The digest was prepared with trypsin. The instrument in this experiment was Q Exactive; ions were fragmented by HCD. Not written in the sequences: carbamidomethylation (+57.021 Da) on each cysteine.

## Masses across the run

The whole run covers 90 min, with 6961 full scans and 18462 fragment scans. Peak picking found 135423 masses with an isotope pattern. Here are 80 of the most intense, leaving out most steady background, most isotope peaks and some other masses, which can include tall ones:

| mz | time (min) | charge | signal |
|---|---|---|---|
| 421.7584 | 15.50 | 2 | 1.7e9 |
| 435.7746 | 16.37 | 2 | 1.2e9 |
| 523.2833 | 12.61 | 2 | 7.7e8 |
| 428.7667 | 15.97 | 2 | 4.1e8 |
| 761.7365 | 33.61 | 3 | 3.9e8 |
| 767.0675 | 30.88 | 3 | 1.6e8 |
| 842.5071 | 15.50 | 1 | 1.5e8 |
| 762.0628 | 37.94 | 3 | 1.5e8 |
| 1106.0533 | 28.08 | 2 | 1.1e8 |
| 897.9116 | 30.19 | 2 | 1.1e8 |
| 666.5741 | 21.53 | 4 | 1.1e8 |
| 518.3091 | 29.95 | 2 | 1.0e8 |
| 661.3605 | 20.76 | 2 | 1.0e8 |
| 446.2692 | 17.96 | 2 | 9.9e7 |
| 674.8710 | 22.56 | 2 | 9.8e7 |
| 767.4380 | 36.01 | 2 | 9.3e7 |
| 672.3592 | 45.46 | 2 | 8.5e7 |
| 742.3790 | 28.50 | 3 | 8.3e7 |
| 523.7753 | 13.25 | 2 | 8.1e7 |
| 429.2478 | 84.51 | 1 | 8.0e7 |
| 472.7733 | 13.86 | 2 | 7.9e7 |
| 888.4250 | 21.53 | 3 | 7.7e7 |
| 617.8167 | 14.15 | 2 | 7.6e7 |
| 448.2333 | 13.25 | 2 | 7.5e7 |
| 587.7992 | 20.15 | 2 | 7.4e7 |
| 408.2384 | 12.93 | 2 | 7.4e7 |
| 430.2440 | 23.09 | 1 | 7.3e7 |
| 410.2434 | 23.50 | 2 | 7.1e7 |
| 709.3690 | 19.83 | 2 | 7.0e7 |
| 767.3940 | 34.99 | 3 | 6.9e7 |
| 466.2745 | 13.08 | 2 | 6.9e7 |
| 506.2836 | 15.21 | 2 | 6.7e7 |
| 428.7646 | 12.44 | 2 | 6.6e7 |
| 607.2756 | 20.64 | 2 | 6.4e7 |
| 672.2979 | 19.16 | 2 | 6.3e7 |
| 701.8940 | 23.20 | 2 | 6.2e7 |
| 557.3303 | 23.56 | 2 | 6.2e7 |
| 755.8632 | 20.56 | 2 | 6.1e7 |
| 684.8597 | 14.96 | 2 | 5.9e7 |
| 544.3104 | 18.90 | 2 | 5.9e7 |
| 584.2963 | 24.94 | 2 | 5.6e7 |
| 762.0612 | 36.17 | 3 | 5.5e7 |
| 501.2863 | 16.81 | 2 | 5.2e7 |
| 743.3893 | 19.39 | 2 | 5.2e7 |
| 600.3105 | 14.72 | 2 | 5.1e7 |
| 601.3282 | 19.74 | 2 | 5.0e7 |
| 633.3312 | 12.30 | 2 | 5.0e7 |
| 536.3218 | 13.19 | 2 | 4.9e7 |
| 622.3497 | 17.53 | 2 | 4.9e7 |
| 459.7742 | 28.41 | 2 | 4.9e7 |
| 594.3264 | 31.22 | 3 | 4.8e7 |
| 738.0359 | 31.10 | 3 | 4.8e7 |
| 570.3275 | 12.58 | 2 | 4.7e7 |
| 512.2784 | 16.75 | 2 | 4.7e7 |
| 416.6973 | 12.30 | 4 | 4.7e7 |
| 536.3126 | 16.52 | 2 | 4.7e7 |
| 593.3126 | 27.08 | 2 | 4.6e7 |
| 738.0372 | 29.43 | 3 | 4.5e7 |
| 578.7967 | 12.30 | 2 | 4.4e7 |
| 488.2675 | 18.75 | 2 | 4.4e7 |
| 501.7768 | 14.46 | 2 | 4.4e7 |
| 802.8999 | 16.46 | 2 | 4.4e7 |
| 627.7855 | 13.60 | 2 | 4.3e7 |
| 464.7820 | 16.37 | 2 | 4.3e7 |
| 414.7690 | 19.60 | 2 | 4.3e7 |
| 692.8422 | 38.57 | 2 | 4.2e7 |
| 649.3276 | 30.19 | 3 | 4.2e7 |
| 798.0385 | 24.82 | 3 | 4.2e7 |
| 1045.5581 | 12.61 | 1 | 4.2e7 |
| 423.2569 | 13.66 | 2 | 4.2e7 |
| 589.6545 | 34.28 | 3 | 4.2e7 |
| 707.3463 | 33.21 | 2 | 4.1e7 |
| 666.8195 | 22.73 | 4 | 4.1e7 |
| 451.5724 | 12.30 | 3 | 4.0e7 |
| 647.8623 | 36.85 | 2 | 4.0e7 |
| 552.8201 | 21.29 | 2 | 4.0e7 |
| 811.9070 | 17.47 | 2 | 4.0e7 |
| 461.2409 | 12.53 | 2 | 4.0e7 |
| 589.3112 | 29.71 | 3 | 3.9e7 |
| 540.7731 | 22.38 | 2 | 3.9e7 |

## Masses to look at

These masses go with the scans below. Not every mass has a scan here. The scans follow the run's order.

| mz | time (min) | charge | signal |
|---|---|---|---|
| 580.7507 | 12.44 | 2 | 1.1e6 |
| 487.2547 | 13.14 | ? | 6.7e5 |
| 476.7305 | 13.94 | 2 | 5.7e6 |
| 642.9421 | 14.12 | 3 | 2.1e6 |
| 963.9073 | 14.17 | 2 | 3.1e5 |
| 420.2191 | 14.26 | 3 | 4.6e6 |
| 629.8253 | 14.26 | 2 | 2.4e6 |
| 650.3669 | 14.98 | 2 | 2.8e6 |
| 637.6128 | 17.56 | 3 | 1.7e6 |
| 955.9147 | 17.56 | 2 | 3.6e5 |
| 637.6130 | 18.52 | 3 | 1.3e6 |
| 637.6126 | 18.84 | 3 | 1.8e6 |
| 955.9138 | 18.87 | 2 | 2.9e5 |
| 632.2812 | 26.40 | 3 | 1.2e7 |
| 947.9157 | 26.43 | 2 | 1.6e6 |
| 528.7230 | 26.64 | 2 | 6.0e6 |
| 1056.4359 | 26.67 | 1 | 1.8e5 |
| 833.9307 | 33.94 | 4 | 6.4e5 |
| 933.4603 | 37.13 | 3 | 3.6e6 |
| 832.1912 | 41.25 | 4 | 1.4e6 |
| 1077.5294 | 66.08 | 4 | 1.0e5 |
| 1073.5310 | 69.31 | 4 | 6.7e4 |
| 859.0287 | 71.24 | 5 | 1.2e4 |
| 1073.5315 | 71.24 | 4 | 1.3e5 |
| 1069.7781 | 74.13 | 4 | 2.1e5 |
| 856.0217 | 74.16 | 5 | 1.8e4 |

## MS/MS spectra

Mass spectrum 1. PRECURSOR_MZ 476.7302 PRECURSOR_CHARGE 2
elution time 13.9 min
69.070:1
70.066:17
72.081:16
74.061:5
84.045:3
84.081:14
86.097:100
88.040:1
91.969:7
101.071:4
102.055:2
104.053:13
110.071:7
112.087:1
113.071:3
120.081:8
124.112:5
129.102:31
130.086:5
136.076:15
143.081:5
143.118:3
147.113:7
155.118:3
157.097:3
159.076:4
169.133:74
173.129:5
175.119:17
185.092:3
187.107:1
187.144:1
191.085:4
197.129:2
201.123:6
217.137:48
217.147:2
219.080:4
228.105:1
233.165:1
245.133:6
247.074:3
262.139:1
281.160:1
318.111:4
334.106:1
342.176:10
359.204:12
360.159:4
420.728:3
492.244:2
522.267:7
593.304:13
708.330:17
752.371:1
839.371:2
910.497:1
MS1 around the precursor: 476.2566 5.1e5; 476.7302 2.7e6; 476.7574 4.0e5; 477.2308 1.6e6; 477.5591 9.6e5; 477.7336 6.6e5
Assignment: LMDAYPSR
Chance of being right: 0.90
Ion assignments:
69.070:1 ?
70.066:17 imm(P)
72.081:16 ?
74.061:5 ?
84.045:3 ?
84.081:14 ?
86.097:100 imm(L/I)
88.040:1 imm(D)
91.969:7 ?
101.071:4 ?
102.055:2 ?
104.053:13 imm(M)
110.071:7 ?
112.087:1 imm(R-NH3)
113.071:3 ?
120.081:8 ?
124.112:5 ?
129.102:31 ?
130.086:5 ?
136.076:15 imm(Y)
143.081:5 ?
143.118:3 ?
147.113:7 ?
155.118:3 ?
157.097:3 PS-CO internal
159.076:4 ?
169.133:74 ?
173.129:5 ?
175.119:17 y1
185.092:3 PS internal
187.107:1 ?
187.144:1 ?
191.085:4 ?
197.129:2 ?
201.123:6 ?
217.137:48 a2
217.147:2 ?
219.080:4 MD-CO internal
228.105:1 ?
233.165:1 ?
245.133:6 b2
247.074:3 MD internal
262.139:1 ?
281.160:1 ?
318.111:4 MDA internal
334.106:1 ?
342.176:10 y3-NH3
359.204:12 y3
360.159:4 b3
420.728:3 ?
492.244:2 ?
522.267:7 y4
593.304:13 y5
708.330:17 y6
752.371:1 ?
839.371:2 y7
910.497:1 ?

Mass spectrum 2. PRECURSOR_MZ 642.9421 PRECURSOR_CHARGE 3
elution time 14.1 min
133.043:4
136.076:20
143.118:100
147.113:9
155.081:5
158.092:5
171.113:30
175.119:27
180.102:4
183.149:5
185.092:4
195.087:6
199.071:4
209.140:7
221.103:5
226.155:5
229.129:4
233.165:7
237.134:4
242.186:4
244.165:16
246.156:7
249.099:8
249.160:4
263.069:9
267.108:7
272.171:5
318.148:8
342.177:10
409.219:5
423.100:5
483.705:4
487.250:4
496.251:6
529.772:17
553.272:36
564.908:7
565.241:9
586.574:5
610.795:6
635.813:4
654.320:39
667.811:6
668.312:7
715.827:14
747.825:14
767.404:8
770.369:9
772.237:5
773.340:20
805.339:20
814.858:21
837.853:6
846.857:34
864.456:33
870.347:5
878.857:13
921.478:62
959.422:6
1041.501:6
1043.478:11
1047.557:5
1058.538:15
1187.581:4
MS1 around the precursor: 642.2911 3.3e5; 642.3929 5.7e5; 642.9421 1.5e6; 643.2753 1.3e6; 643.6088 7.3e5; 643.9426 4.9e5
Assignment: GIM[+15.9949]DCM[+15.9949]EHGPLTGSYAR
Chance of being right: 0.99
Ion assignments:
133.043:4 imm(C(cam))
136.076:20 imm(Y)
143.118:100 a2
147.113:9 ?
155.081:5 GP internal
158.092:5 y1-NH3
171.113:30 b2
175.119:27 y1
180.102:4 ?
183.149:5 ?
185.092:4 ?
195.087:6 HG internal
199.071:4 ?
209.140:7 ?
221.103:5 ?
226.155:5 ?
229.129:4 y2-NH3
233.165:7 ?
237.134:4 ?
242.186:4 ?
244.165:16 ?
246.156:7 y2
249.099:8 EH-H2O internal
249.160:4 ?
263.069:9 M[+15.9949]D internal
267.108:7 EH internal
272.171:5 ?
318.148:8 b3
342.177:10 ?
409.219:5 y3
423.100:5 M[+15.9949]DC internal
483.705:4 ?
487.250:4 ?
496.251:6 y4
529.772:17 y10++
553.272:36 y5
564.908:7 ?
565.241:9 ?
586.574:5 ?
610.795:6 ?
635.813:4 y12-CH4SO++
654.320:39 y6
667.811:6 y12++
668.312:7 y12++ 13C
715.827:14 y13-CH4SO++
747.825:14 y13++
767.404:8 y7
770.369:9 ?
772.237:5 ?
773.340:20 y14-CH4SO++
805.339:20 y14++
814.858:21 ?
837.853:6 ?
846.857:34 y15-CH4SO++
864.456:33 y8
870.347:5 y15-NH3++
878.857:13 y15++
921.478:62 y9
959.422:6 ?
1041.501:6 y10-NH3
1043.478:11 ?
1047.557:5 ?
1058.538:15 y10
1187.581:4 y11

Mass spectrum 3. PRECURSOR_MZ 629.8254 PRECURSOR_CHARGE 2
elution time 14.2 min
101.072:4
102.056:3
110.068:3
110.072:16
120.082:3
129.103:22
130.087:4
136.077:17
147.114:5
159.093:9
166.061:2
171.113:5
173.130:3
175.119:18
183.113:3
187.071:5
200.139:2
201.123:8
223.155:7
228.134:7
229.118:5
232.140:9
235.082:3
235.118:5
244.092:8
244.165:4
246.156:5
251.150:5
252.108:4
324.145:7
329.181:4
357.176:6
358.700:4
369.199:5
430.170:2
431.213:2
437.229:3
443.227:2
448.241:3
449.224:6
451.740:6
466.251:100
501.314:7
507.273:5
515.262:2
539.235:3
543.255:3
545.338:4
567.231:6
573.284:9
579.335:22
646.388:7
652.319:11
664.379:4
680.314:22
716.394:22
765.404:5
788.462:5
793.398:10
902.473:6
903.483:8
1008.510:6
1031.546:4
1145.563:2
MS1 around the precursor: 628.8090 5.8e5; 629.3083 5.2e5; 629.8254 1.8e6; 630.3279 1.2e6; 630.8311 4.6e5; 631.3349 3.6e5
Assignment: IGGEWHIPHGR
Chance of being right: 0.99
Ion assignments:
101.072:4 ?
102.056:3 imm(E)
110.068:3 ?
110.072:16 imm(H)
120.082:3 ?
129.103:22 ?
130.087:4 ?
136.077:17 ?
147.114:5 ?
159.093:9 imm(W)
166.061:2 ?
171.113:5 b2
173.130:3 ?
175.119:18 y1
183.113:3 ?
187.071:5 GE internal
200.139:2 a3
201.123:8 ?
223.155:7 HI-CO internal
228.134:7 b3
229.118:5 ?
232.140:9 y2
235.082:3 ?
235.118:5 PH internal
244.092:8 GGE internal
244.165:4 ?
246.156:5 ?
251.150:5 HI internal
252.108:4 ?
324.145:7 WH internal
329.181:4 a4
357.176:6 b4
358.700:4 y6++
369.199:5 y3
430.170:2 GGEW internal
431.213:2 ?
437.229:3 WHI internal
443.227:2 y7-NH3++
448.241:3 y4-H2O
449.224:6 y4-NH3
451.740:6 y7++
466.251:100 y4
501.314:7 ?
507.273:5 ?
515.262:2 a5
539.235:3 ?
543.255:3 b5
545.338:4 ?
567.231:6 ?
573.284:9 y10++
579.335:22 y5
646.388:7 ?
652.319:11 a6
664.379:4 ?
680.314:22 b6
716.394:22 y6
765.404:5 a7
788.462:5 ?
793.398:10 b7
902.473:6 y7
903.483:8 ?
1008.510:6 ?
1031.546:4 ?
1145.563:2 y10

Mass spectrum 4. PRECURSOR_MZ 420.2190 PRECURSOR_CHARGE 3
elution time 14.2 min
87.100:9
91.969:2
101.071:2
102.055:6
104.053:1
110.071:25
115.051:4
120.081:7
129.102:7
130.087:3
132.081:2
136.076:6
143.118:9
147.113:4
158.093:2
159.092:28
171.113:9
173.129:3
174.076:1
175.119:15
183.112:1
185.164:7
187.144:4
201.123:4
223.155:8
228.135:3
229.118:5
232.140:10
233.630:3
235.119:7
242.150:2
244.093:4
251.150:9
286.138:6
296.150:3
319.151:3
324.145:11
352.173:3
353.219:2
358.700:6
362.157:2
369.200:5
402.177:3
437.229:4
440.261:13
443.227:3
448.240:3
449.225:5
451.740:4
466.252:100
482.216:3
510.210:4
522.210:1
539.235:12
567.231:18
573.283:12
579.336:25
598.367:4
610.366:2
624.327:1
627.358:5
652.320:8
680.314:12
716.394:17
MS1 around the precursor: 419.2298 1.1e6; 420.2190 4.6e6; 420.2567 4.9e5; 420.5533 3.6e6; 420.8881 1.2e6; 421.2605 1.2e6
Same neutral mass as scan 3, in a different charge state and at about the same time. The peaks in common include that scan's y2, y3, y4, y5, y6, y6++, y7++ and y10++.
Assignment: IGGEWHIPHGR
Chance of being right: 0.99
Ion assignments:
87.100:9 ?
91.969:2 ?
101.071:2 ?
102.055:6 imm(E)
104.053:1 ?
110.071:25 imm(H)
115.051:4 GG internal
120.081:7 ?
129.102:7 ?
130.087:3 ?
132.081:2 ?
136.076:6 ?
143.118:9 a2
147.113:4 ?
158.093:2 y1-NH3
159.092:28 imm(W)
171.113:9 b2
173.129:3 ?
174.076:1 ?
175.119:15 y1
183.112:1 ?
185.164:7 ?
187.144:4 ?
201.123:4 ?
223.155:8 HI-CO internal
228.135:3 b3
229.118:5 ?
232.140:10 y2
233.630:3 y4++
235.119:7 PH internal
242.150:2 ?
244.093:4 GGE internal
251.150:9 HI internal
286.138:6 ?
296.150:3 WH-CO internal
319.151:3 ?
324.145:11 WH internal
352.173:3 y3-NH3
353.219:2 ?
358.700:6 y6++
362.157:2 ?
369.200:5 y3
402.177:3 ?
437.229:4 WHI internal
440.261:13 ?
443.227:3 y7-NH3++
448.240:3 y4-H2O
449.225:5 y4-NH3
451.740:4 y7++
466.252:100 y4
482.216:3 ?
510.210:4 GEWH internal
522.210:1 ?
539.235:12 ?
567.231:18 ?
573.283:12 y10++
579.336:25 y5
598.367:4 ?
610.366:2 ?
624.327:1 ?
627.358:5 ?
652.320:8 a6
680.314:12 b6
716.394:17 y6

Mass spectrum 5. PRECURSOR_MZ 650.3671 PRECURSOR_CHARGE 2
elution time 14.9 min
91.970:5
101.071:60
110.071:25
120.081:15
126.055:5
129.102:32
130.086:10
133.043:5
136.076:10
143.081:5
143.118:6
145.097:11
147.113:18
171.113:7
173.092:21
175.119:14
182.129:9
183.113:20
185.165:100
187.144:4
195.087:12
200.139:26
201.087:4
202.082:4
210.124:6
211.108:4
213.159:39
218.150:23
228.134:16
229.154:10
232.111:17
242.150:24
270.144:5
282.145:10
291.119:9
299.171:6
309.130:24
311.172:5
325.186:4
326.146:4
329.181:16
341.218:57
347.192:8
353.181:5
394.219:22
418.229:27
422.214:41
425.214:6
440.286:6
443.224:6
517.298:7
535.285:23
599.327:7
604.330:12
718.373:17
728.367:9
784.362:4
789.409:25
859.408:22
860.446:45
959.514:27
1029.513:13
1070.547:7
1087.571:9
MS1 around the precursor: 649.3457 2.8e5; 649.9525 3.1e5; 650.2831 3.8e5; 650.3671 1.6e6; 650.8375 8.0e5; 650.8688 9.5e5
Assignment: VIQVAANSVAEAK
Chance of being right: 0.99
Ion assignments:
91.970:5 ?
101.071:60 imm(Q)
110.071:25 ?
120.081:15 ?
126.055:5 ?
129.102:32 y1-H2O
130.086:10 y1-NH3
133.043:5 ?
136.076:10 ?
143.081:5 AA internal
143.118:6 VA-CO internal
145.097:11 ?
147.113:18 y1
171.113:7 VA internal
173.092:21 AE-CO internal
175.119:14 ?
182.129:9 ?
183.113:20 ?
185.165:100 a2
187.144:4 ?
195.087:12 ?
200.139:26 y2-H2O
201.087:4 AE internal
202.082:4 NS internal
210.124:6 ?
211.108:4 ?
213.159:39 b2
218.150:23 y2
228.134:16 QV internal
229.154:10 ?
232.111:17 ?
242.150:24 IQ internal
270.144:5 ?
282.145:10 ?
291.119:9 ?
299.171:6 QVA internal
309.130:24 ?
311.172:5 ?
325.186:4 ?
326.146:4 ?
329.181:16 y3-H2O
341.218:57 b3
347.192:8 y3
353.181:5 ?
394.219:22 ?
418.229:27 y4
422.214:41 y9-NH3++
425.214:6 ?
440.286:6 b4
443.224:6 ?
517.298:7 y5
535.285:23 y11-H2O++
599.327:7 ?
604.330:12 y6
718.373:17 y7
728.367:9 ?
784.362:4 ?
789.409:25 y8
859.408:22 ?
860.446:45 y9
959.514:27 y10
1029.513:13 ?
1070.547:7 y11-NH3
1087.571:9 y11

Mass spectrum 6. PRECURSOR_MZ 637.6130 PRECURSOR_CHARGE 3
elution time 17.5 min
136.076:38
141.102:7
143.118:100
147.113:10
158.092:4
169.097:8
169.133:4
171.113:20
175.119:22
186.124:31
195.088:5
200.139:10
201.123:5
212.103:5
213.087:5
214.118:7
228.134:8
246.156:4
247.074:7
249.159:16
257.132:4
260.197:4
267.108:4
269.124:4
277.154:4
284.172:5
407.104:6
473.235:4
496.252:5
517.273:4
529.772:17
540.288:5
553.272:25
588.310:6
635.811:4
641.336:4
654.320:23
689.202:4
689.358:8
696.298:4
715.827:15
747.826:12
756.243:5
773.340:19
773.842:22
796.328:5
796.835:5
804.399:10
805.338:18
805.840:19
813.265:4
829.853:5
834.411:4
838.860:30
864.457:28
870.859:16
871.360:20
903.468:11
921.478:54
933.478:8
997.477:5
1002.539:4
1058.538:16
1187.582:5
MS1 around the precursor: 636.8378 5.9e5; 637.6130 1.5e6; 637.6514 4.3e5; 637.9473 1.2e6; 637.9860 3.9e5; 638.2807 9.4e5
Relative to scan 2, the neutral mass is about 15.99 Da lighter. Shared peaks include scan 2's y6, y8, y9, y10, y10++, y11, y13++ and y14++. Shifted by that mass, divided by the ion's charge: scan 2's y15++ to 870.86.
Assignment: GIMDCM[+15.9949]EHGPLTGSYAR
Chance of being right: 0.99
Ion assignments:
136.076:38 imm(Y)
141.102:7 ?
143.118:100 a2
147.113:10 ?
158.092:4 y1-NH3
169.097:8 ?
169.133:4 ?
171.113:20 b2
175.119:22 y1
186.124:31 ?
195.088:5 HG internal
200.139:10 ?
201.123:5 ?
212.103:5 ?
213.087:5 ?
214.118:7 ?
228.134:8 ?
246.156:4 y2
247.074:7 MD internal
249.159:16 ?
257.132:4 ?
260.197:4 ?
267.108:4 EH internal
269.124:4 ?
277.154:4 ?
284.172:5 ?
407.104:6 MDC internal
473.235:4 ?
496.252:5 y4
517.273:4 ?
529.772:17 y10++
540.288:5 ?
553.272:25 y5
588.310:6 ?
635.811:4 ?
641.336:4 ?
654.320:23 y6
689.202:4 ?
689.358:8 ?
696.298:4 ?
715.827:15 y13-CH4SO++
747.826:12 y13++
756.243:5 ?
773.340:19 y14-CH4SO++
773.842:22 y14-CH4SO++ 13C
796.328:5 y14-H2O++
796.835:5 y14-H2O++ 13C
804.399:10 ?
805.338:18 y14++
805.840:19 y14++ 13C
813.265:4 ?
829.853:5 ?
834.411:4 ?
838.860:30 y15-CH4SO++
864.457:28 y8
870.859:16 y15++
871.360:20 y15++ 13C
903.468:11 y9-H2O
921.478:54 y9
933.478:8 ?
997.477:5 ?
1002.539:4 ?
1058.538:16 y10
1187.582:5 y11

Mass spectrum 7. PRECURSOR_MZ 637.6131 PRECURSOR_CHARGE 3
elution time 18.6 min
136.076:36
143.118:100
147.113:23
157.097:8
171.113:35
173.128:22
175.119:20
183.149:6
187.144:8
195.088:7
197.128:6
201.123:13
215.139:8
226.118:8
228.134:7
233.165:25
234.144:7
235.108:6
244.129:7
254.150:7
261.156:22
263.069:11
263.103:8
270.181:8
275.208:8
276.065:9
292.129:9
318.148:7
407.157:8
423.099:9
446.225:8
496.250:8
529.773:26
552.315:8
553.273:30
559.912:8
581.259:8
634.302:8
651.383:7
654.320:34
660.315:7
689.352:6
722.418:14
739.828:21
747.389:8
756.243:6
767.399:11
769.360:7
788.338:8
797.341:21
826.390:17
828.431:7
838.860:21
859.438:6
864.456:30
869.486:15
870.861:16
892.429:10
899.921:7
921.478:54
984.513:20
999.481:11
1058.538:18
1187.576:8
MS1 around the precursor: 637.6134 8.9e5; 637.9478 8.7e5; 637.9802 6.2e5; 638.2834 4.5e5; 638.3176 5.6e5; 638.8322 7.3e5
The same precursor as scan 6. A modification may sit on another residue here, which would move the fragments between the two sites. Shared peaks include that scan's y5, y6, y8, y9, y10, y10++, y11 and y15++.
Assignment: GIM[+15.9949]DCMEHGPLTGSYAR
Chance of being right: 0.99
Ion assignments:
136.076:36 imm(Y)
143.118:100 a2
147.113:23 ?
157.097:8 ?
171.113:35 b2
173.128:22 ?
175.119:20 y1
183.149:6 ?
187.144:8 LT-CO internal
195.088:7 HG internal
197.128:6 LT-H2O internal
201.123:13 ?
215.139:8 LT internal
226.118:8 ?
228.134:7 ?
233.165:25 ?
234.144:7 ?
235.108:6 YA internal
244.129:7 ?
254.150:7 b3-CH4SO
261.156:22 ?
263.069:11 M[+15.9949]D internal
263.103:8 ?
270.181:8 ?
275.208:8 ?
276.065:9 DC internal
292.129:9 ?
318.148:7 b3
407.157:8 ?
423.099:9 M[+15.9949]DC internal
446.225:8 ?
496.250:8 y4
529.773:26 y10++
552.315:8 ?
553.273:30 y5
559.912:8 ?
581.259:8 ?
634.302:8 ?
651.383:7 ?
654.320:34 y6
660.315:7 ?
689.352:6 ?
722.418:14 ?
739.828:21 y13++
747.389:8 ?
756.243:6 ?
767.399:11 y7
769.360:7 ?
788.338:8 y14-H2O++
797.341:21 y14++
826.390:17 ?
828.431:7 ?
838.860:21 y15-CH4SO++
859.438:6 ?
864.456:30 y8
869.486:15 ?
870.861:16 y15++
892.429:10 ?
899.921:7 ?
921.478:54 y9
984.513:20 ?
999.481:11 ?
1058.538:18 y10
1187.576:8 y11

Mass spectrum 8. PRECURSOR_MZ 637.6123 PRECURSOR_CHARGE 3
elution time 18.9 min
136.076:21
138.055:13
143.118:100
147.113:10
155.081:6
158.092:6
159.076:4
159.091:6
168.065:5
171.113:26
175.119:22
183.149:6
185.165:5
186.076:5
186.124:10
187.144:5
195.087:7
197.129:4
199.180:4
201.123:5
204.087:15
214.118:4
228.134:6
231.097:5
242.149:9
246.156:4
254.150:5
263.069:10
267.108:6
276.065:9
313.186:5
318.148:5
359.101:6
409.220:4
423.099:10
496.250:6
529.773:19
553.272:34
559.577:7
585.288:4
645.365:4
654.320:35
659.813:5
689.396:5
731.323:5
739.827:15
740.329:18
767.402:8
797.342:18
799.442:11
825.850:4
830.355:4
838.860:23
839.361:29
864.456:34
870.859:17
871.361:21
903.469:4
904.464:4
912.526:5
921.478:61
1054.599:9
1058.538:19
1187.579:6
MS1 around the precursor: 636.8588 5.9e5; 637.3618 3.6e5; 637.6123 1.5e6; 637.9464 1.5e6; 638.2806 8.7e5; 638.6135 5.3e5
Same precursor as scan 6. A modification may sit on another residue here, which would move the fragments between the two sites. Shared peaks include scan 6's y5, y6, y8, y9, y10, y10++, y11 and y15++.
Assignment: GIM[+15.9949]DCMEHGPLTGSYAR
Chance of being right: 0.99
Ion assignments:
136.076:21 imm(Y)
138.055:13 ?
143.118:100 a2
147.113:10 ?
155.081:6 GP internal
158.092:6 y1-NH3
159.076:4 TG internal
159.091:6 ?
168.065:5 ?
171.113:26 b2
175.119:22 y1
183.149:6 ?
185.165:5 ?
186.076:5 ?
186.124:10 ?
187.144:5 ?
195.087:7 HG internal
197.129:4 ?
199.180:4 ?
201.123:5 ?
204.087:15 ?
214.118:4 ?
228.134:6 ?
231.097:5 ?
242.149:9 ?
246.156:4 y2
254.150:5 b3-CH4SO
263.069:10 M[+15.9949]D internal
267.108:6 EH internal
276.065:9 DC internal
313.186:5 ?
318.148:5 b3
359.101:6 ?
409.220:4 y3
423.099:10 M[+15.9949]DC internal
496.250:6 y4
529.773:19 y10++
553.272:34 y5
559.577:7 ?
585.288:4 y11-H2O++
645.365:4 ?
654.320:35 y6
659.813:5 y12++
689.396:5 ?
731.323:5 ?
739.827:15 y13++
740.329:18 y13++ 13C
767.402:8 y7
797.342:18 y14++
799.442:11 ?
825.850:4 ?
830.355:4 ?
838.860:23 y15-CH4SO++
839.361:29 y15-CH4SO++ 13C
864.456:34 y8
870.859:17 y15++
871.361:21 y15++ 13C
903.469:4 y9-H2O
904.464:4 y9-H2O 13C
912.526:5 ?
921.478:61 y9
1054.599:9 ?
1058.538:19 y10
1187.579:6 y11

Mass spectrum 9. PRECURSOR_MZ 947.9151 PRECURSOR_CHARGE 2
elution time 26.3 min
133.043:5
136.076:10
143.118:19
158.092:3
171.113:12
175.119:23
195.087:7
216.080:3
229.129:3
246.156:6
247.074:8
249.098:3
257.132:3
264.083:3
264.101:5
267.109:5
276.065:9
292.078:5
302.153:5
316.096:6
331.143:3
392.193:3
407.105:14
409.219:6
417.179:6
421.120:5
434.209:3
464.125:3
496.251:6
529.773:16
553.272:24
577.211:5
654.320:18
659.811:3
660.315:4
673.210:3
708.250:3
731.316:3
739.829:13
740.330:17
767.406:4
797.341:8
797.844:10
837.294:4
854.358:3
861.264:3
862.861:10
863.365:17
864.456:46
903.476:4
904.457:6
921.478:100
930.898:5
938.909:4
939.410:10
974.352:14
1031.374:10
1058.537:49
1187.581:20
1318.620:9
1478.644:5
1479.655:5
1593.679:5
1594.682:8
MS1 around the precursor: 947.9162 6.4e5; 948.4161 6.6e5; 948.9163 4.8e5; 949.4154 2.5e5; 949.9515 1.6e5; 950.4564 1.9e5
Relative to scan 8, this peptide measures about 16.00 Da lighter. Shared peaks include that scan's y8, y9, y10, y10++, y11, y12++, y13++ and y14++. Moved by the same mass, divided by the ion's charge: scan 8's b3 to 302.15, y15++ to 862.86.
Assignment: GIMDCMEHGPLTGSYAR
Chance of being right: 0.99
Ion assignments:
133.043:5 imm(C(cam))
136.076:10 imm(Y)
143.118:19 a2
158.092:3 y1-NH3
171.113:12 b2
175.119:23 y1
195.087:7 HG internal
216.080:3 ?
229.129:3 y2-NH3
246.156:6 y2
247.074:8 MD internal
249.098:3 EH-H2O internal
257.132:3 ?
264.083:3 CM-CO internal
264.101:5 ?
267.109:5 EH internal
276.065:9 DC internal
292.078:5 CM internal
302.153:5 b3
316.096:6 ?
331.143:3 ?
392.193:3 y3-NH3
407.105:14 MDC internal
409.219:6 y3
417.179:6 b4
421.120:5 CME internal
434.209:3 ?
464.125:3 ?
496.251:6 y4
529.773:16 y10++
553.272:24 y5
577.211:5 b5
654.320:18 y6
659.811:3 y12++
660.315:4 y12++ 13C
673.210:3 ?
708.250:3 b6
731.316:3 y13-NH3++
739.829:13 y13++
740.330:17 y13++ 13C
767.406:4 y7
797.341:8 y14++
797.844:10 y14++ 13C
837.294:4 b7
854.358:3 ?
861.264:3 ?
862.861:10 y15++
863.365:17 y15++ 13C
864.456:46 y8
903.476:4 ?
904.457:6 y9-NH3
921.478:100 y9
930.898:5 ?
938.909:4 precursor-H2O++
939.410:10 precursor-NH3++
974.352:14 b8
1031.374:10 b9
1058.537:49 y10
1187.581:20 y11
1318.620:9 y12
1478.644:5 y13
1479.655:5 y13 13C
1593.679:5 y14
1594.682:8 y14 13C

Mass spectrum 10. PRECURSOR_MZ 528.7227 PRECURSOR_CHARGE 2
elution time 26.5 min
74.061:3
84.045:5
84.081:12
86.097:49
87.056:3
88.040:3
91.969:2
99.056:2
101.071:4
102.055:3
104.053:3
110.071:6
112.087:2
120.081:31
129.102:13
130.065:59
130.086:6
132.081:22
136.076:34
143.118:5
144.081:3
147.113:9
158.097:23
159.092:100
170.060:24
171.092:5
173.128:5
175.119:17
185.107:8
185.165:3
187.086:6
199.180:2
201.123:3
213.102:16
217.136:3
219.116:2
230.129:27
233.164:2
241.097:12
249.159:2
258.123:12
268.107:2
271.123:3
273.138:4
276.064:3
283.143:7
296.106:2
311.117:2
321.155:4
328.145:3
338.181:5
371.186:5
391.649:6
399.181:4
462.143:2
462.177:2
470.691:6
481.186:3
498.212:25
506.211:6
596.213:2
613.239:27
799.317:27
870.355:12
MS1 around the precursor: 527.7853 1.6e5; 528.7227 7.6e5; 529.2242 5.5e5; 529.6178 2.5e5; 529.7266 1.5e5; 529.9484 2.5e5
Assignment: WAWDCYR
Chance of being right: 0.99
Ion assignments:
74.061:3 ?
84.045:5 ?
84.081:12 ?
86.097:49 ?
87.056:3 ?
88.040:3 imm(D)
91.969:2 ?
99.056:2 ?
101.071:4 ?
102.055:3 ?
104.053:3 ?
110.071:6 ?
112.087:2 imm(R-NH3)
120.081:31 ?
129.102:13 ?
130.065:59 ?
130.086:6 ?
132.081:22 ?
136.076:34 imm(Y)
143.118:5 ?
144.081:3 ?
147.113:9 ?
158.097:23 ?
159.092:100 imm(W)
170.060:24 ?
171.092:5 ?
173.128:5 ?
175.119:17 y1
185.107:8 ?
185.165:3 ?
187.086:6 ?
199.180:2 ?
201.123:3 ?
213.102:16 ?
217.136:3 ?
219.116:2 ?
230.129:27 a2
233.164:2 ?
241.097:12 ?
249.159:2 ?
258.123:12 b2
268.107:2 ?
271.123:3 ?
273.138:4 ?
276.064:3 DC internal
283.143:7 ?
296.106:2 ?
311.117:2 ?
321.155:4 y2-NH3
328.145:3 ?
338.181:5 y2
371.186:5 ?
391.649:6 y5-NH3++
399.181:4 ?
462.143:2 WDC internal
462.177:2 ?
470.691:6 ?
481.186:3 y3-NH3
498.212:25 y3
506.211:6 ?
596.213:2 y4-NH3
613.239:27 y4
799.317:27 y5
870.355:12 y6

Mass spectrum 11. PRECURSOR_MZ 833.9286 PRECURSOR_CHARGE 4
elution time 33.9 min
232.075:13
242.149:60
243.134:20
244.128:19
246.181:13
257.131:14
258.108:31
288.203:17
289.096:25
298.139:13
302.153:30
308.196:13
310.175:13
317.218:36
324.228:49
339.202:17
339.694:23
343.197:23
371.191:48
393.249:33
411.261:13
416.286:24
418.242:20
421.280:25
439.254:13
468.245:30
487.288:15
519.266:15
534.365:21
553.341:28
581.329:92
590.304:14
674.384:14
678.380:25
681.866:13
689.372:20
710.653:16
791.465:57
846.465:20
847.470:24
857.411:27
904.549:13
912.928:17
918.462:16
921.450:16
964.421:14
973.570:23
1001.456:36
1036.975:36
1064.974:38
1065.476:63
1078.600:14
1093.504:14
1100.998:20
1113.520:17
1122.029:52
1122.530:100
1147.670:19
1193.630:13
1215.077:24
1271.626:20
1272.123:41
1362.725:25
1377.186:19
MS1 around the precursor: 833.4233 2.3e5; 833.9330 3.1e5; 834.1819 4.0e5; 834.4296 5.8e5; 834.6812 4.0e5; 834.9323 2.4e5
Assignment: IGAEPLPILSVGLACQYQNDDKDPNAHVAVK
Chance of being right: 0.99
Ion assignments:
232.075:13 AC internal
242.149:60 b3
243.134:20 ?
244.128:19 DK internal
246.181:13 y2
257.131:14 ?
258.108:31 GAE internal
288.203:17 ?
289.096:25 CQ internal
298.139:13 AEP internal
302.153:30 ?
308.196:13 PLP internal
310.175:13 ?
317.218:36 y3
324.228:49 LPI internal
339.202:17 ?
339.694:23 ?
343.197:23 a4
371.191:48 b4
393.249:33 ?
411.261:13 PILS internal
416.286:24 y4
418.242:20 y8++
421.280:25 PLPI internal
439.254:13 ?
468.245:30 b5
487.288:15 ?
519.266:15 PNAHV internal
534.365:21 PLPIL internal
553.341:28 y5
581.329:92 b6
590.304:14 PNAHVA internal
674.384:14 ?
678.380:25 b7
681.866:13 ?
689.372:20 ?
710.653:16 ?
791.465:57 b8
846.465:20 ?
847.470:24 ?
857.411:27 y15++
904.549:13 b9
912.928:17 y16-NH3++
918.462:16 ?
921.450:16 ?
964.421:14 ?
973.570:23 b10-H2O
1001.456:36 y17++
1036.975:36 y18++
1064.974:38 ?
1065.476:63 ?
1078.600:14 y10
1093.504:14 ?
1100.998:20 ?
1113.520:17 y20-NH3++
1122.029:52 y20++
1122.530:100 y20++ 13C
1147.670:19 b12
1193.630:13 y11
1215.077:24 y22++
1271.626:20 y23++
1272.123:41 y23++ 13C
1362.725:25 ?
1377.186:19 ?

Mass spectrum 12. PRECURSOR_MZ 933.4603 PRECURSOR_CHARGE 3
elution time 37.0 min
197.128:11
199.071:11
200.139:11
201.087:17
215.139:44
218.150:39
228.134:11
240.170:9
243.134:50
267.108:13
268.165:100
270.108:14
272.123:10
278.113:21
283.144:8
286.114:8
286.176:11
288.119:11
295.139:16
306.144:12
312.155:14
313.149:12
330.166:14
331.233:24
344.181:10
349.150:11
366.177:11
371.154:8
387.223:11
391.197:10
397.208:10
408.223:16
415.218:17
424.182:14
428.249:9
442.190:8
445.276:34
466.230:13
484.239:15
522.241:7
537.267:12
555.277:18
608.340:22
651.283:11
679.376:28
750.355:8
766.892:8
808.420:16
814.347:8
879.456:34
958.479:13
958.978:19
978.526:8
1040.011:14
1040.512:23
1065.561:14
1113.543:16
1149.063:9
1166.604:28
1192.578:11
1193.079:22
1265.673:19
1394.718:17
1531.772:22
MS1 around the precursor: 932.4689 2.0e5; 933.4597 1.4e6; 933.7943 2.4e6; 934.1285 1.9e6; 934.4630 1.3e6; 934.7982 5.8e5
Assignment: ATIESAFYGNNVHEVTSVAEAYNLAK
Chance of being right: 0.99
Ion assignments:
197.128:11 TI-H2O internal
199.071:11 ?
200.139:11 y2-H2O
201.087:17 AE internal
215.139:44 TI internal
218.150:39 y2
228.134:11 NL internal
240.170:9 ?
243.134:50 IE internal
267.108:13 HE internal
268.165:100 b3-H2O
270.108:14 ESA-H2O internal
272.123:10 AEA internal
278.113:21 YN internal
283.144:8 ?
286.114:8 GNN internal
286.176:11 b3
288.119:11 ESA internal
295.139:16 ?
306.144:12 SAF internal
312.155:14 IES-H2O internal
313.149:12 ?
330.166:14 IES internal
331.233:24 y3
344.181:10 TIE internal
349.150:11 AYN internal
366.177:11 VHE internal
371.154:8 ?
387.223:11 a4
391.197:10 YNL internal
397.208:10 b4-H2O
408.223:16 ?
415.218:17 b4
424.182:14 ?
428.249:9 y4-NH3
442.190:8 ?
445.276:34 y4
466.230:13 ?
484.239:15 b5-H2O
522.241:7 ?
537.267:12 ?
555.277:18 b6-H2O
608.340:22 y5
651.283:11 ?
679.376:28 y6
750.355:8 ?
766.892:8 ?
808.420:16 y7
814.347:8 ?
879.456:34 y8
958.479:13 y18++
958.978:19 y18++ 13C
978.526:8 y9
1040.011:14 y19++
1040.512:23 y19++ 13C
1065.561:14 y10
1113.543:16 y20++
1149.063:9 y21++
1166.604:28 y11
1192.578:11 y22++
1193.079:22 y22++ 13C
1265.673:19 y12
1394.718:17 y13
1531.772:22 y14

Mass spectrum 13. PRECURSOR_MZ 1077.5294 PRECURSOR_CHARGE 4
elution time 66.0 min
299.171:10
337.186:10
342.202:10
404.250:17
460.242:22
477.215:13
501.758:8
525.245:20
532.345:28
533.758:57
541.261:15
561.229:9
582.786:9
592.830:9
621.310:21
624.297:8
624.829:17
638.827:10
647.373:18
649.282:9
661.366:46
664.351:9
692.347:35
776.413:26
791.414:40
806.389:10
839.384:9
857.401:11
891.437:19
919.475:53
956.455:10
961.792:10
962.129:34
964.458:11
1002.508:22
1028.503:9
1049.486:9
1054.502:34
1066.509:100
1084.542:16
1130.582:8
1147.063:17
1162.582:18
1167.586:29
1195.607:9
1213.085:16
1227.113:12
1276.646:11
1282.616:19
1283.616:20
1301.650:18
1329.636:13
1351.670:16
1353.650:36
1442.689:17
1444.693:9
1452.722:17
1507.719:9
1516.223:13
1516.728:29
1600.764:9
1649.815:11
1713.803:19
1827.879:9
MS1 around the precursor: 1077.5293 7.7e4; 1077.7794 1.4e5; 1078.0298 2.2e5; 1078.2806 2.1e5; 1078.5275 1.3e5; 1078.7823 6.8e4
Assignment: LNANAHAVQM[+15.9949]PIGSADTFEGVIDLINM[+15.9949]VADIYDEDKLGSK
Chance of being right: 0.99
Ion assignments:
299.171:10 b3
337.186:10 ?
342.202:10 IDL internal
404.250:17 y4
460.242:22 b9++
477.215:13 ?
501.758:8 ?
525.245:20 b10-NH3++
532.345:28 y5
533.758:57 b10++
541.261:15 PIGSAD internal
561.229:9 ?
582.786:9 ?
592.830:9 ?
621.310:21 b6
624.297:8 ?
624.829:17 ?
638.827:10 b12++
647.373:18 y6
649.282:9 ?
661.366:46 ?
664.351:9 a7
692.347:35 b7
776.413:26 y7
791.414:40 b8
806.389:10 ?
839.384:9 ?
857.401:11 y15++
891.437:19 y8
919.475:53 b9
956.455:10 ?
961.792:10 ?
962.129:34 ?
964.458:11 ?
1002.508:22 b10-CH4SO
1028.503:9 ?
1049.486:9 b10-NH3
1054.502:34 y9
1066.509:100 b10
1084.542:16 y19++
1130.582:8 y21-CH4SO++
1147.063:17 ?
1162.582:18 y21++
1167.586:29 y10
1195.607:9 ?
1213.085:16 ?
1227.113:12 y22++
1276.646:11 b12
1282.616:19 y11
1283.616:20 y11 13C
1301.650:18 ?
1329.636:13 ?
1351.670:16 ?
1353.650:36 y12
1442.689:17 ?
1444.693:9 ?
1452.722:17 y13
1507.719:9 y28-NH3++
1516.223:13 y28++
1516.728:29 y28++ 13C
1600.764:9 ?
1649.815:11 ?
1713.803:19 y15
1827.879:9 ?

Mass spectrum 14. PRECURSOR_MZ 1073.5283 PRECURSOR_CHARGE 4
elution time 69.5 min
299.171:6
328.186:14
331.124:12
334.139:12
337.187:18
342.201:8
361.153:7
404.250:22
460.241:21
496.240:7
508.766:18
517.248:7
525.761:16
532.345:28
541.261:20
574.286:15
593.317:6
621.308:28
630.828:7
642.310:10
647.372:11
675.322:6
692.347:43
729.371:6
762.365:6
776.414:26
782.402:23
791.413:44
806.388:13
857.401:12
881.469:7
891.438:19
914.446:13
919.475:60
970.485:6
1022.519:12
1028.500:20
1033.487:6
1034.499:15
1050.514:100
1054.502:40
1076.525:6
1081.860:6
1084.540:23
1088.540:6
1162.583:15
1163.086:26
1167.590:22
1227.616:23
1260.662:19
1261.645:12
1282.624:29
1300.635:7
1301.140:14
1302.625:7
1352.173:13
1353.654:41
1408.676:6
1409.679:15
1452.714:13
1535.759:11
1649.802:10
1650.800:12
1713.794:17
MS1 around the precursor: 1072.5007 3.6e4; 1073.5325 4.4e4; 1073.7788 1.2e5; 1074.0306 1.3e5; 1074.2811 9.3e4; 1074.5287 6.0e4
Relative to scan 13, the neutral mass is about 16.00 Da lighter. Recurring here: scan 13's y10, y11, y12, y13, y15, y15++, y19++ and y21++. Shifted by that mass, divided by the ion's charge: scan 13's b10 to 1050.51, b10++ to 525.76, b12 to 1260.66, b12++ to 630.83.
Assignment: LNANAHAVQMPIGSADTFEGVIDLINM[+15.9949]VADIYDEDKLGSK
Chance of being right: 0.99
Ion assignments:
299.171:6 b3
328.186:14 VID internal
331.124:12 GSAD internal
334.139:12 FEG internal
337.187:18 ?
342.201:8 IDL internal
361.153:7 NM[+15.9949]V internal
404.250:22 y4
460.241:21 b9++
496.240:7 ?
508.766:18 ?
517.248:7 b10-NH3++
525.761:16 b10++
532.345:28 y5
541.261:20 PIGSAD internal
574.286:15 b11++
593.317:6 a6
621.308:28 b6
630.828:7 b12++
642.310:10 ?
647.372:11 y6
675.322:6 b7-NH3
692.347:43 b7
729.371:6 b15-H2O++
762.365:6 ?
776.414:26 y7
782.402:23 ?
791.413:44 b8
806.388:13 ?
857.401:12 y15++
881.469:7 ?
891.438:19 y8
914.446:13 ?
919.475:60 b9
970.485:6 y17++
1022.519:12 a10
1028.500:20 ?
1033.487:6 b10-NH3
1034.499:15 ?
1050.514:100 b10
1054.502:40 y9
1076.525:6 ?
1081.860:6 ?
1084.540:23 y19++
1088.540:6 ?
1162.583:15 y21++
1163.086:26 y21++ 13C
1167.590:22 y10
1227.616:23 ?
1260.662:19 b12
1261.645:12 ?
1282.624:29 y11
1300.635:7 y23++
1301.140:14 y23++ 13C
1302.625:7 ?
1352.173:13 ?
1353.654:41 y12
1408.676:6 y25++
1409.679:15 ?
1452.714:13 y13
1535.759:11 y14-CH4SO
1649.802:10 y15-CH4SO
1650.800:12 y15-CH4SO 13C
1713.794:17 y15

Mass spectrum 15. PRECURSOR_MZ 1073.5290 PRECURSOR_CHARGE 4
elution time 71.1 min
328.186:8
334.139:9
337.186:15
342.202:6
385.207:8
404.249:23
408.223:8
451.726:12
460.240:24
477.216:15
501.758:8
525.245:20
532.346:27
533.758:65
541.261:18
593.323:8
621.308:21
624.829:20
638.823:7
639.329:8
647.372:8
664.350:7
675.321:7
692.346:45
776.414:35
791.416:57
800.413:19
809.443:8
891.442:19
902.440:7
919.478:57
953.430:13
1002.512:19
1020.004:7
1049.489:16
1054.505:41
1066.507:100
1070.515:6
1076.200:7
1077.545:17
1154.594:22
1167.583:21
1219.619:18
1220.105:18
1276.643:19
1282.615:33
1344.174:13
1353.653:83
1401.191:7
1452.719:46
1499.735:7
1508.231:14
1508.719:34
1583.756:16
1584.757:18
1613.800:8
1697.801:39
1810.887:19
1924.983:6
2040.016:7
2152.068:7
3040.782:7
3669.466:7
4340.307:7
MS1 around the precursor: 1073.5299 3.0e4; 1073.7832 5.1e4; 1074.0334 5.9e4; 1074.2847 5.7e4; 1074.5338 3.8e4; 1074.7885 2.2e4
Same precursor as scan 14, but 2 min later. A modification may sit on another residue here, which would move the fragments between the two sites. The peaks in common include that scan's y6, y7, y8, y9, y10, y11, y12 and y13.
Assignment: LNANAHAVQM[+15.9949]PIGSADTFEGVIDLINMVADIYDEDKLGSK
Chance of being right: 0.99
Ion assignments:
328.186:8 VID internal
334.139:9 FEG internal
337.186:15 ?
342.202:6 IDL internal
385.207:8 GVID internal
404.249:23 y4
408.223:8 ?
451.726:12 b9-NH3++
460.240:24 b9++
477.216:15 ?
501.758:8 ?
525.245:20 b10-NH3++
532.346:27 y5
533.758:65 b10++
541.261:18 PIGSAD internal
593.323:8 ?
621.308:21 b6
624.829:20 ?
638.823:7 b12++
639.329:8 b12++ 13C
647.372:8 y6
664.350:7 a7
675.321:7 b7-NH3
692.346:45 b7
776.414:35 y7
791.416:57 b8
800.413:19 ?
809.443:8 ?
891.442:19 y8
902.440:7 b9-NH3
919.478:57 b9
953.430:13 ?
1002.512:19 b10-CH4SO
1020.004:7 y18++
1049.489:16 b10-NH3
1054.505:41 y9
1066.507:100 b10
1070.515:6 b21++
1076.200:7 ?
1077.545:17 ?
1154.594:22 y21++
1167.583:21 y10
1219.619:18 ?
1220.105:18 ?
1276.643:19 b12
1282.615:33 y11
1344.174:13 ?
1353.653:83 y12
1401.191:7 ?
1452.719:46 y13
1499.735:7 ?
1508.231:14 y28++
1508.719:34 y28++ 13C
1583.756:16 y14
1584.757:18 y14 13C
1613.800:8 ?
1697.801:39 y15
1810.887:19 y16
1924.983:6 ?
2040.016:7 ?
2152.068:7 y19
3040.782:7 ?
3669.466:7 ?
4340.307:7 ?

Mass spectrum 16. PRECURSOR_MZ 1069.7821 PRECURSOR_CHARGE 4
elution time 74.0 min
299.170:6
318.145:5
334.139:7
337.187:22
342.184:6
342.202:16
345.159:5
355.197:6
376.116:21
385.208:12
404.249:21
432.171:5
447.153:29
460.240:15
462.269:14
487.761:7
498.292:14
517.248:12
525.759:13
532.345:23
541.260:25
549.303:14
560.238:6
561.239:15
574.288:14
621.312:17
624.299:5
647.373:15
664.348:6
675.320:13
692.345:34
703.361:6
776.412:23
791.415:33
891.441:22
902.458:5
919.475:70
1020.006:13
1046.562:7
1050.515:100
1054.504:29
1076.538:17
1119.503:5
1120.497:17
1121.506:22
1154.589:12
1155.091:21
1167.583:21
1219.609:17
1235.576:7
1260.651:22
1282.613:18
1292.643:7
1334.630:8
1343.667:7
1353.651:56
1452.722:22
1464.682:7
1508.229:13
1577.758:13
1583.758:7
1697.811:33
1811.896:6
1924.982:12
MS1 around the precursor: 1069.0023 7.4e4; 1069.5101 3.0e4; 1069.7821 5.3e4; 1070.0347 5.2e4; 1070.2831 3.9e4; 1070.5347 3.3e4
Assignment: LNANAHAVQMPIGSADTFEGVIDLINMVADIYDEDKLGSK with an M+1 precursor
Chance of being right: 0.99
Ion assignments:
299.170:6 b3
318.145:5 ?
334.139:7 FEG internal
337.187:22 ?
342.184:6 MPI internal
342.202:16 IDL internal
345.159:5 NMV internal
355.197:6 PIGS internal
376.116:21 ?
385.208:12 GVID internal
404.249:21 y4
432.171:5 ?
447.153:29 ?
460.240:15 b9++
462.269:14 ?
487.761:7 ?
498.292:14 ?
517.248:12 b10-NH3++
525.759:13 b10++
532.345:23 y5
541.260:25 PIGSAD internal
549.303:14 ?
560.238:6 ?
561.239:15 ?
574.288:14 b11++
621.312:17 b6
624.299:5 ?
647.373:15 y6
664.348:6 a7
675.320:13 b7-NH3
692.345:34 b7
703.361:6 ?
776.412:23 y7
791.415:33 b8
891.441:22 y8
902.458:5 ?
919.475:70 b9
1020.006:13 y18++
1046.562:7 ?
1050.515:100 b10
1054.504:29 y9
1076.538:17 y19++
1119.503:5 ?
1120.497:17 ?
1121.506:22 ?
1154.589:12 y21++
1155.091:21 y21++ 13C
1167.583:21 y10
1219.609:17 ?
1235.576:7 ?
1260.651:22 b12
1282.613:18 y11
1292.643:7 y23++
1334.630:8 ?
1343.667:7 ?
1353.651:56 y12
1452.722:22 y13
1464.682:7 ?
1508.229:13 y28++
1577.758:13 ?
1583.758:7 y14
1697.811:33 y15
1811.896:6 ?
1924.982:12 ?

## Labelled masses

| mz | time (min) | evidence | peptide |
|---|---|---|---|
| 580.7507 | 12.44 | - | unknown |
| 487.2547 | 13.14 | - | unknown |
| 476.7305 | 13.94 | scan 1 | LMDAYPSR |
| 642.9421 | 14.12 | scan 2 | GIM[+15.9949]DCM[+15.9949]EHGPLTGSYAR |
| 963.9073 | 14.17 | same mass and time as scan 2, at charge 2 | GIM[+15.9949]DCM[+15.9949]EHGPLTGSYAR |
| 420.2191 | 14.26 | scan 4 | IGGEWHIPHGR |
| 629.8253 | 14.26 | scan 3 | IGGEWHIPHGR |
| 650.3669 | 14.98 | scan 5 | VIQVAANSVAEAK |
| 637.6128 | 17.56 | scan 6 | GIMDCM[+15.9949]EHGPLTGSYAR |
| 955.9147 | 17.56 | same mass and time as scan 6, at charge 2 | GIMDCM[+15.9949]EHGPLTGSYAR |
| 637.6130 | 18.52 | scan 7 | GIM[+15.9949]DCMEHGPLTGSYAR |
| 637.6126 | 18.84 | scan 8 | GIM[+15.9949]DCMEHGPLTGSYAR |
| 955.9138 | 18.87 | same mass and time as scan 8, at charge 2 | GIM[+15.9949]DCMEHGPLTGSYAR |
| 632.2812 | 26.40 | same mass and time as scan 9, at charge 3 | GIMDCMEHGPLTGSYAR |
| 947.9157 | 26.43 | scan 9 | GIMDCMEHGPLTGSYAR |
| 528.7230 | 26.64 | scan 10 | WAWDCYR |
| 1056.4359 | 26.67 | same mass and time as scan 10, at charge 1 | WAWDCYR |
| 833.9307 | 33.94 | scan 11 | IGAEPLPILSVGLACQYQNDDKDPNAHVAVK |
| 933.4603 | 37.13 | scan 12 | ATIESAFYGNNVHEVTSVAEAYNLAK |
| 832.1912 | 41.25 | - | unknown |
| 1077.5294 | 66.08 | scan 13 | LNANAHAVQM[+15.9949]PIGSADTFEGVIDLINM[+15.9949]VADIYDEDKLGSK |
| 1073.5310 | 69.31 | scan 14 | LNANAHAVQMPIGSADTFEGVIDLINM[+15.9949]VADIYDEDKLGSK |
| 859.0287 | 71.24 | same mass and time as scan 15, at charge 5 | LNANAHAVQM[+15.9949]PIGSADTFEGVIDLINMVADIYDEDKLGSK |
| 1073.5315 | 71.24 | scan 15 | LNANAHAVQM[+15.9949]PIGSADTFEGVIDLINMVADIYDEDKLGSK |
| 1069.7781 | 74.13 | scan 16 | LNANAHAVQMPIGSADTFEGVIDLINMVADIYDEDKLGSK with an M+1 precursor |
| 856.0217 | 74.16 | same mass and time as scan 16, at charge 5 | LNANAHAVQMPIGSADTFEGVIDLINMVADIYDEDKLGSK with an M+1 precursor |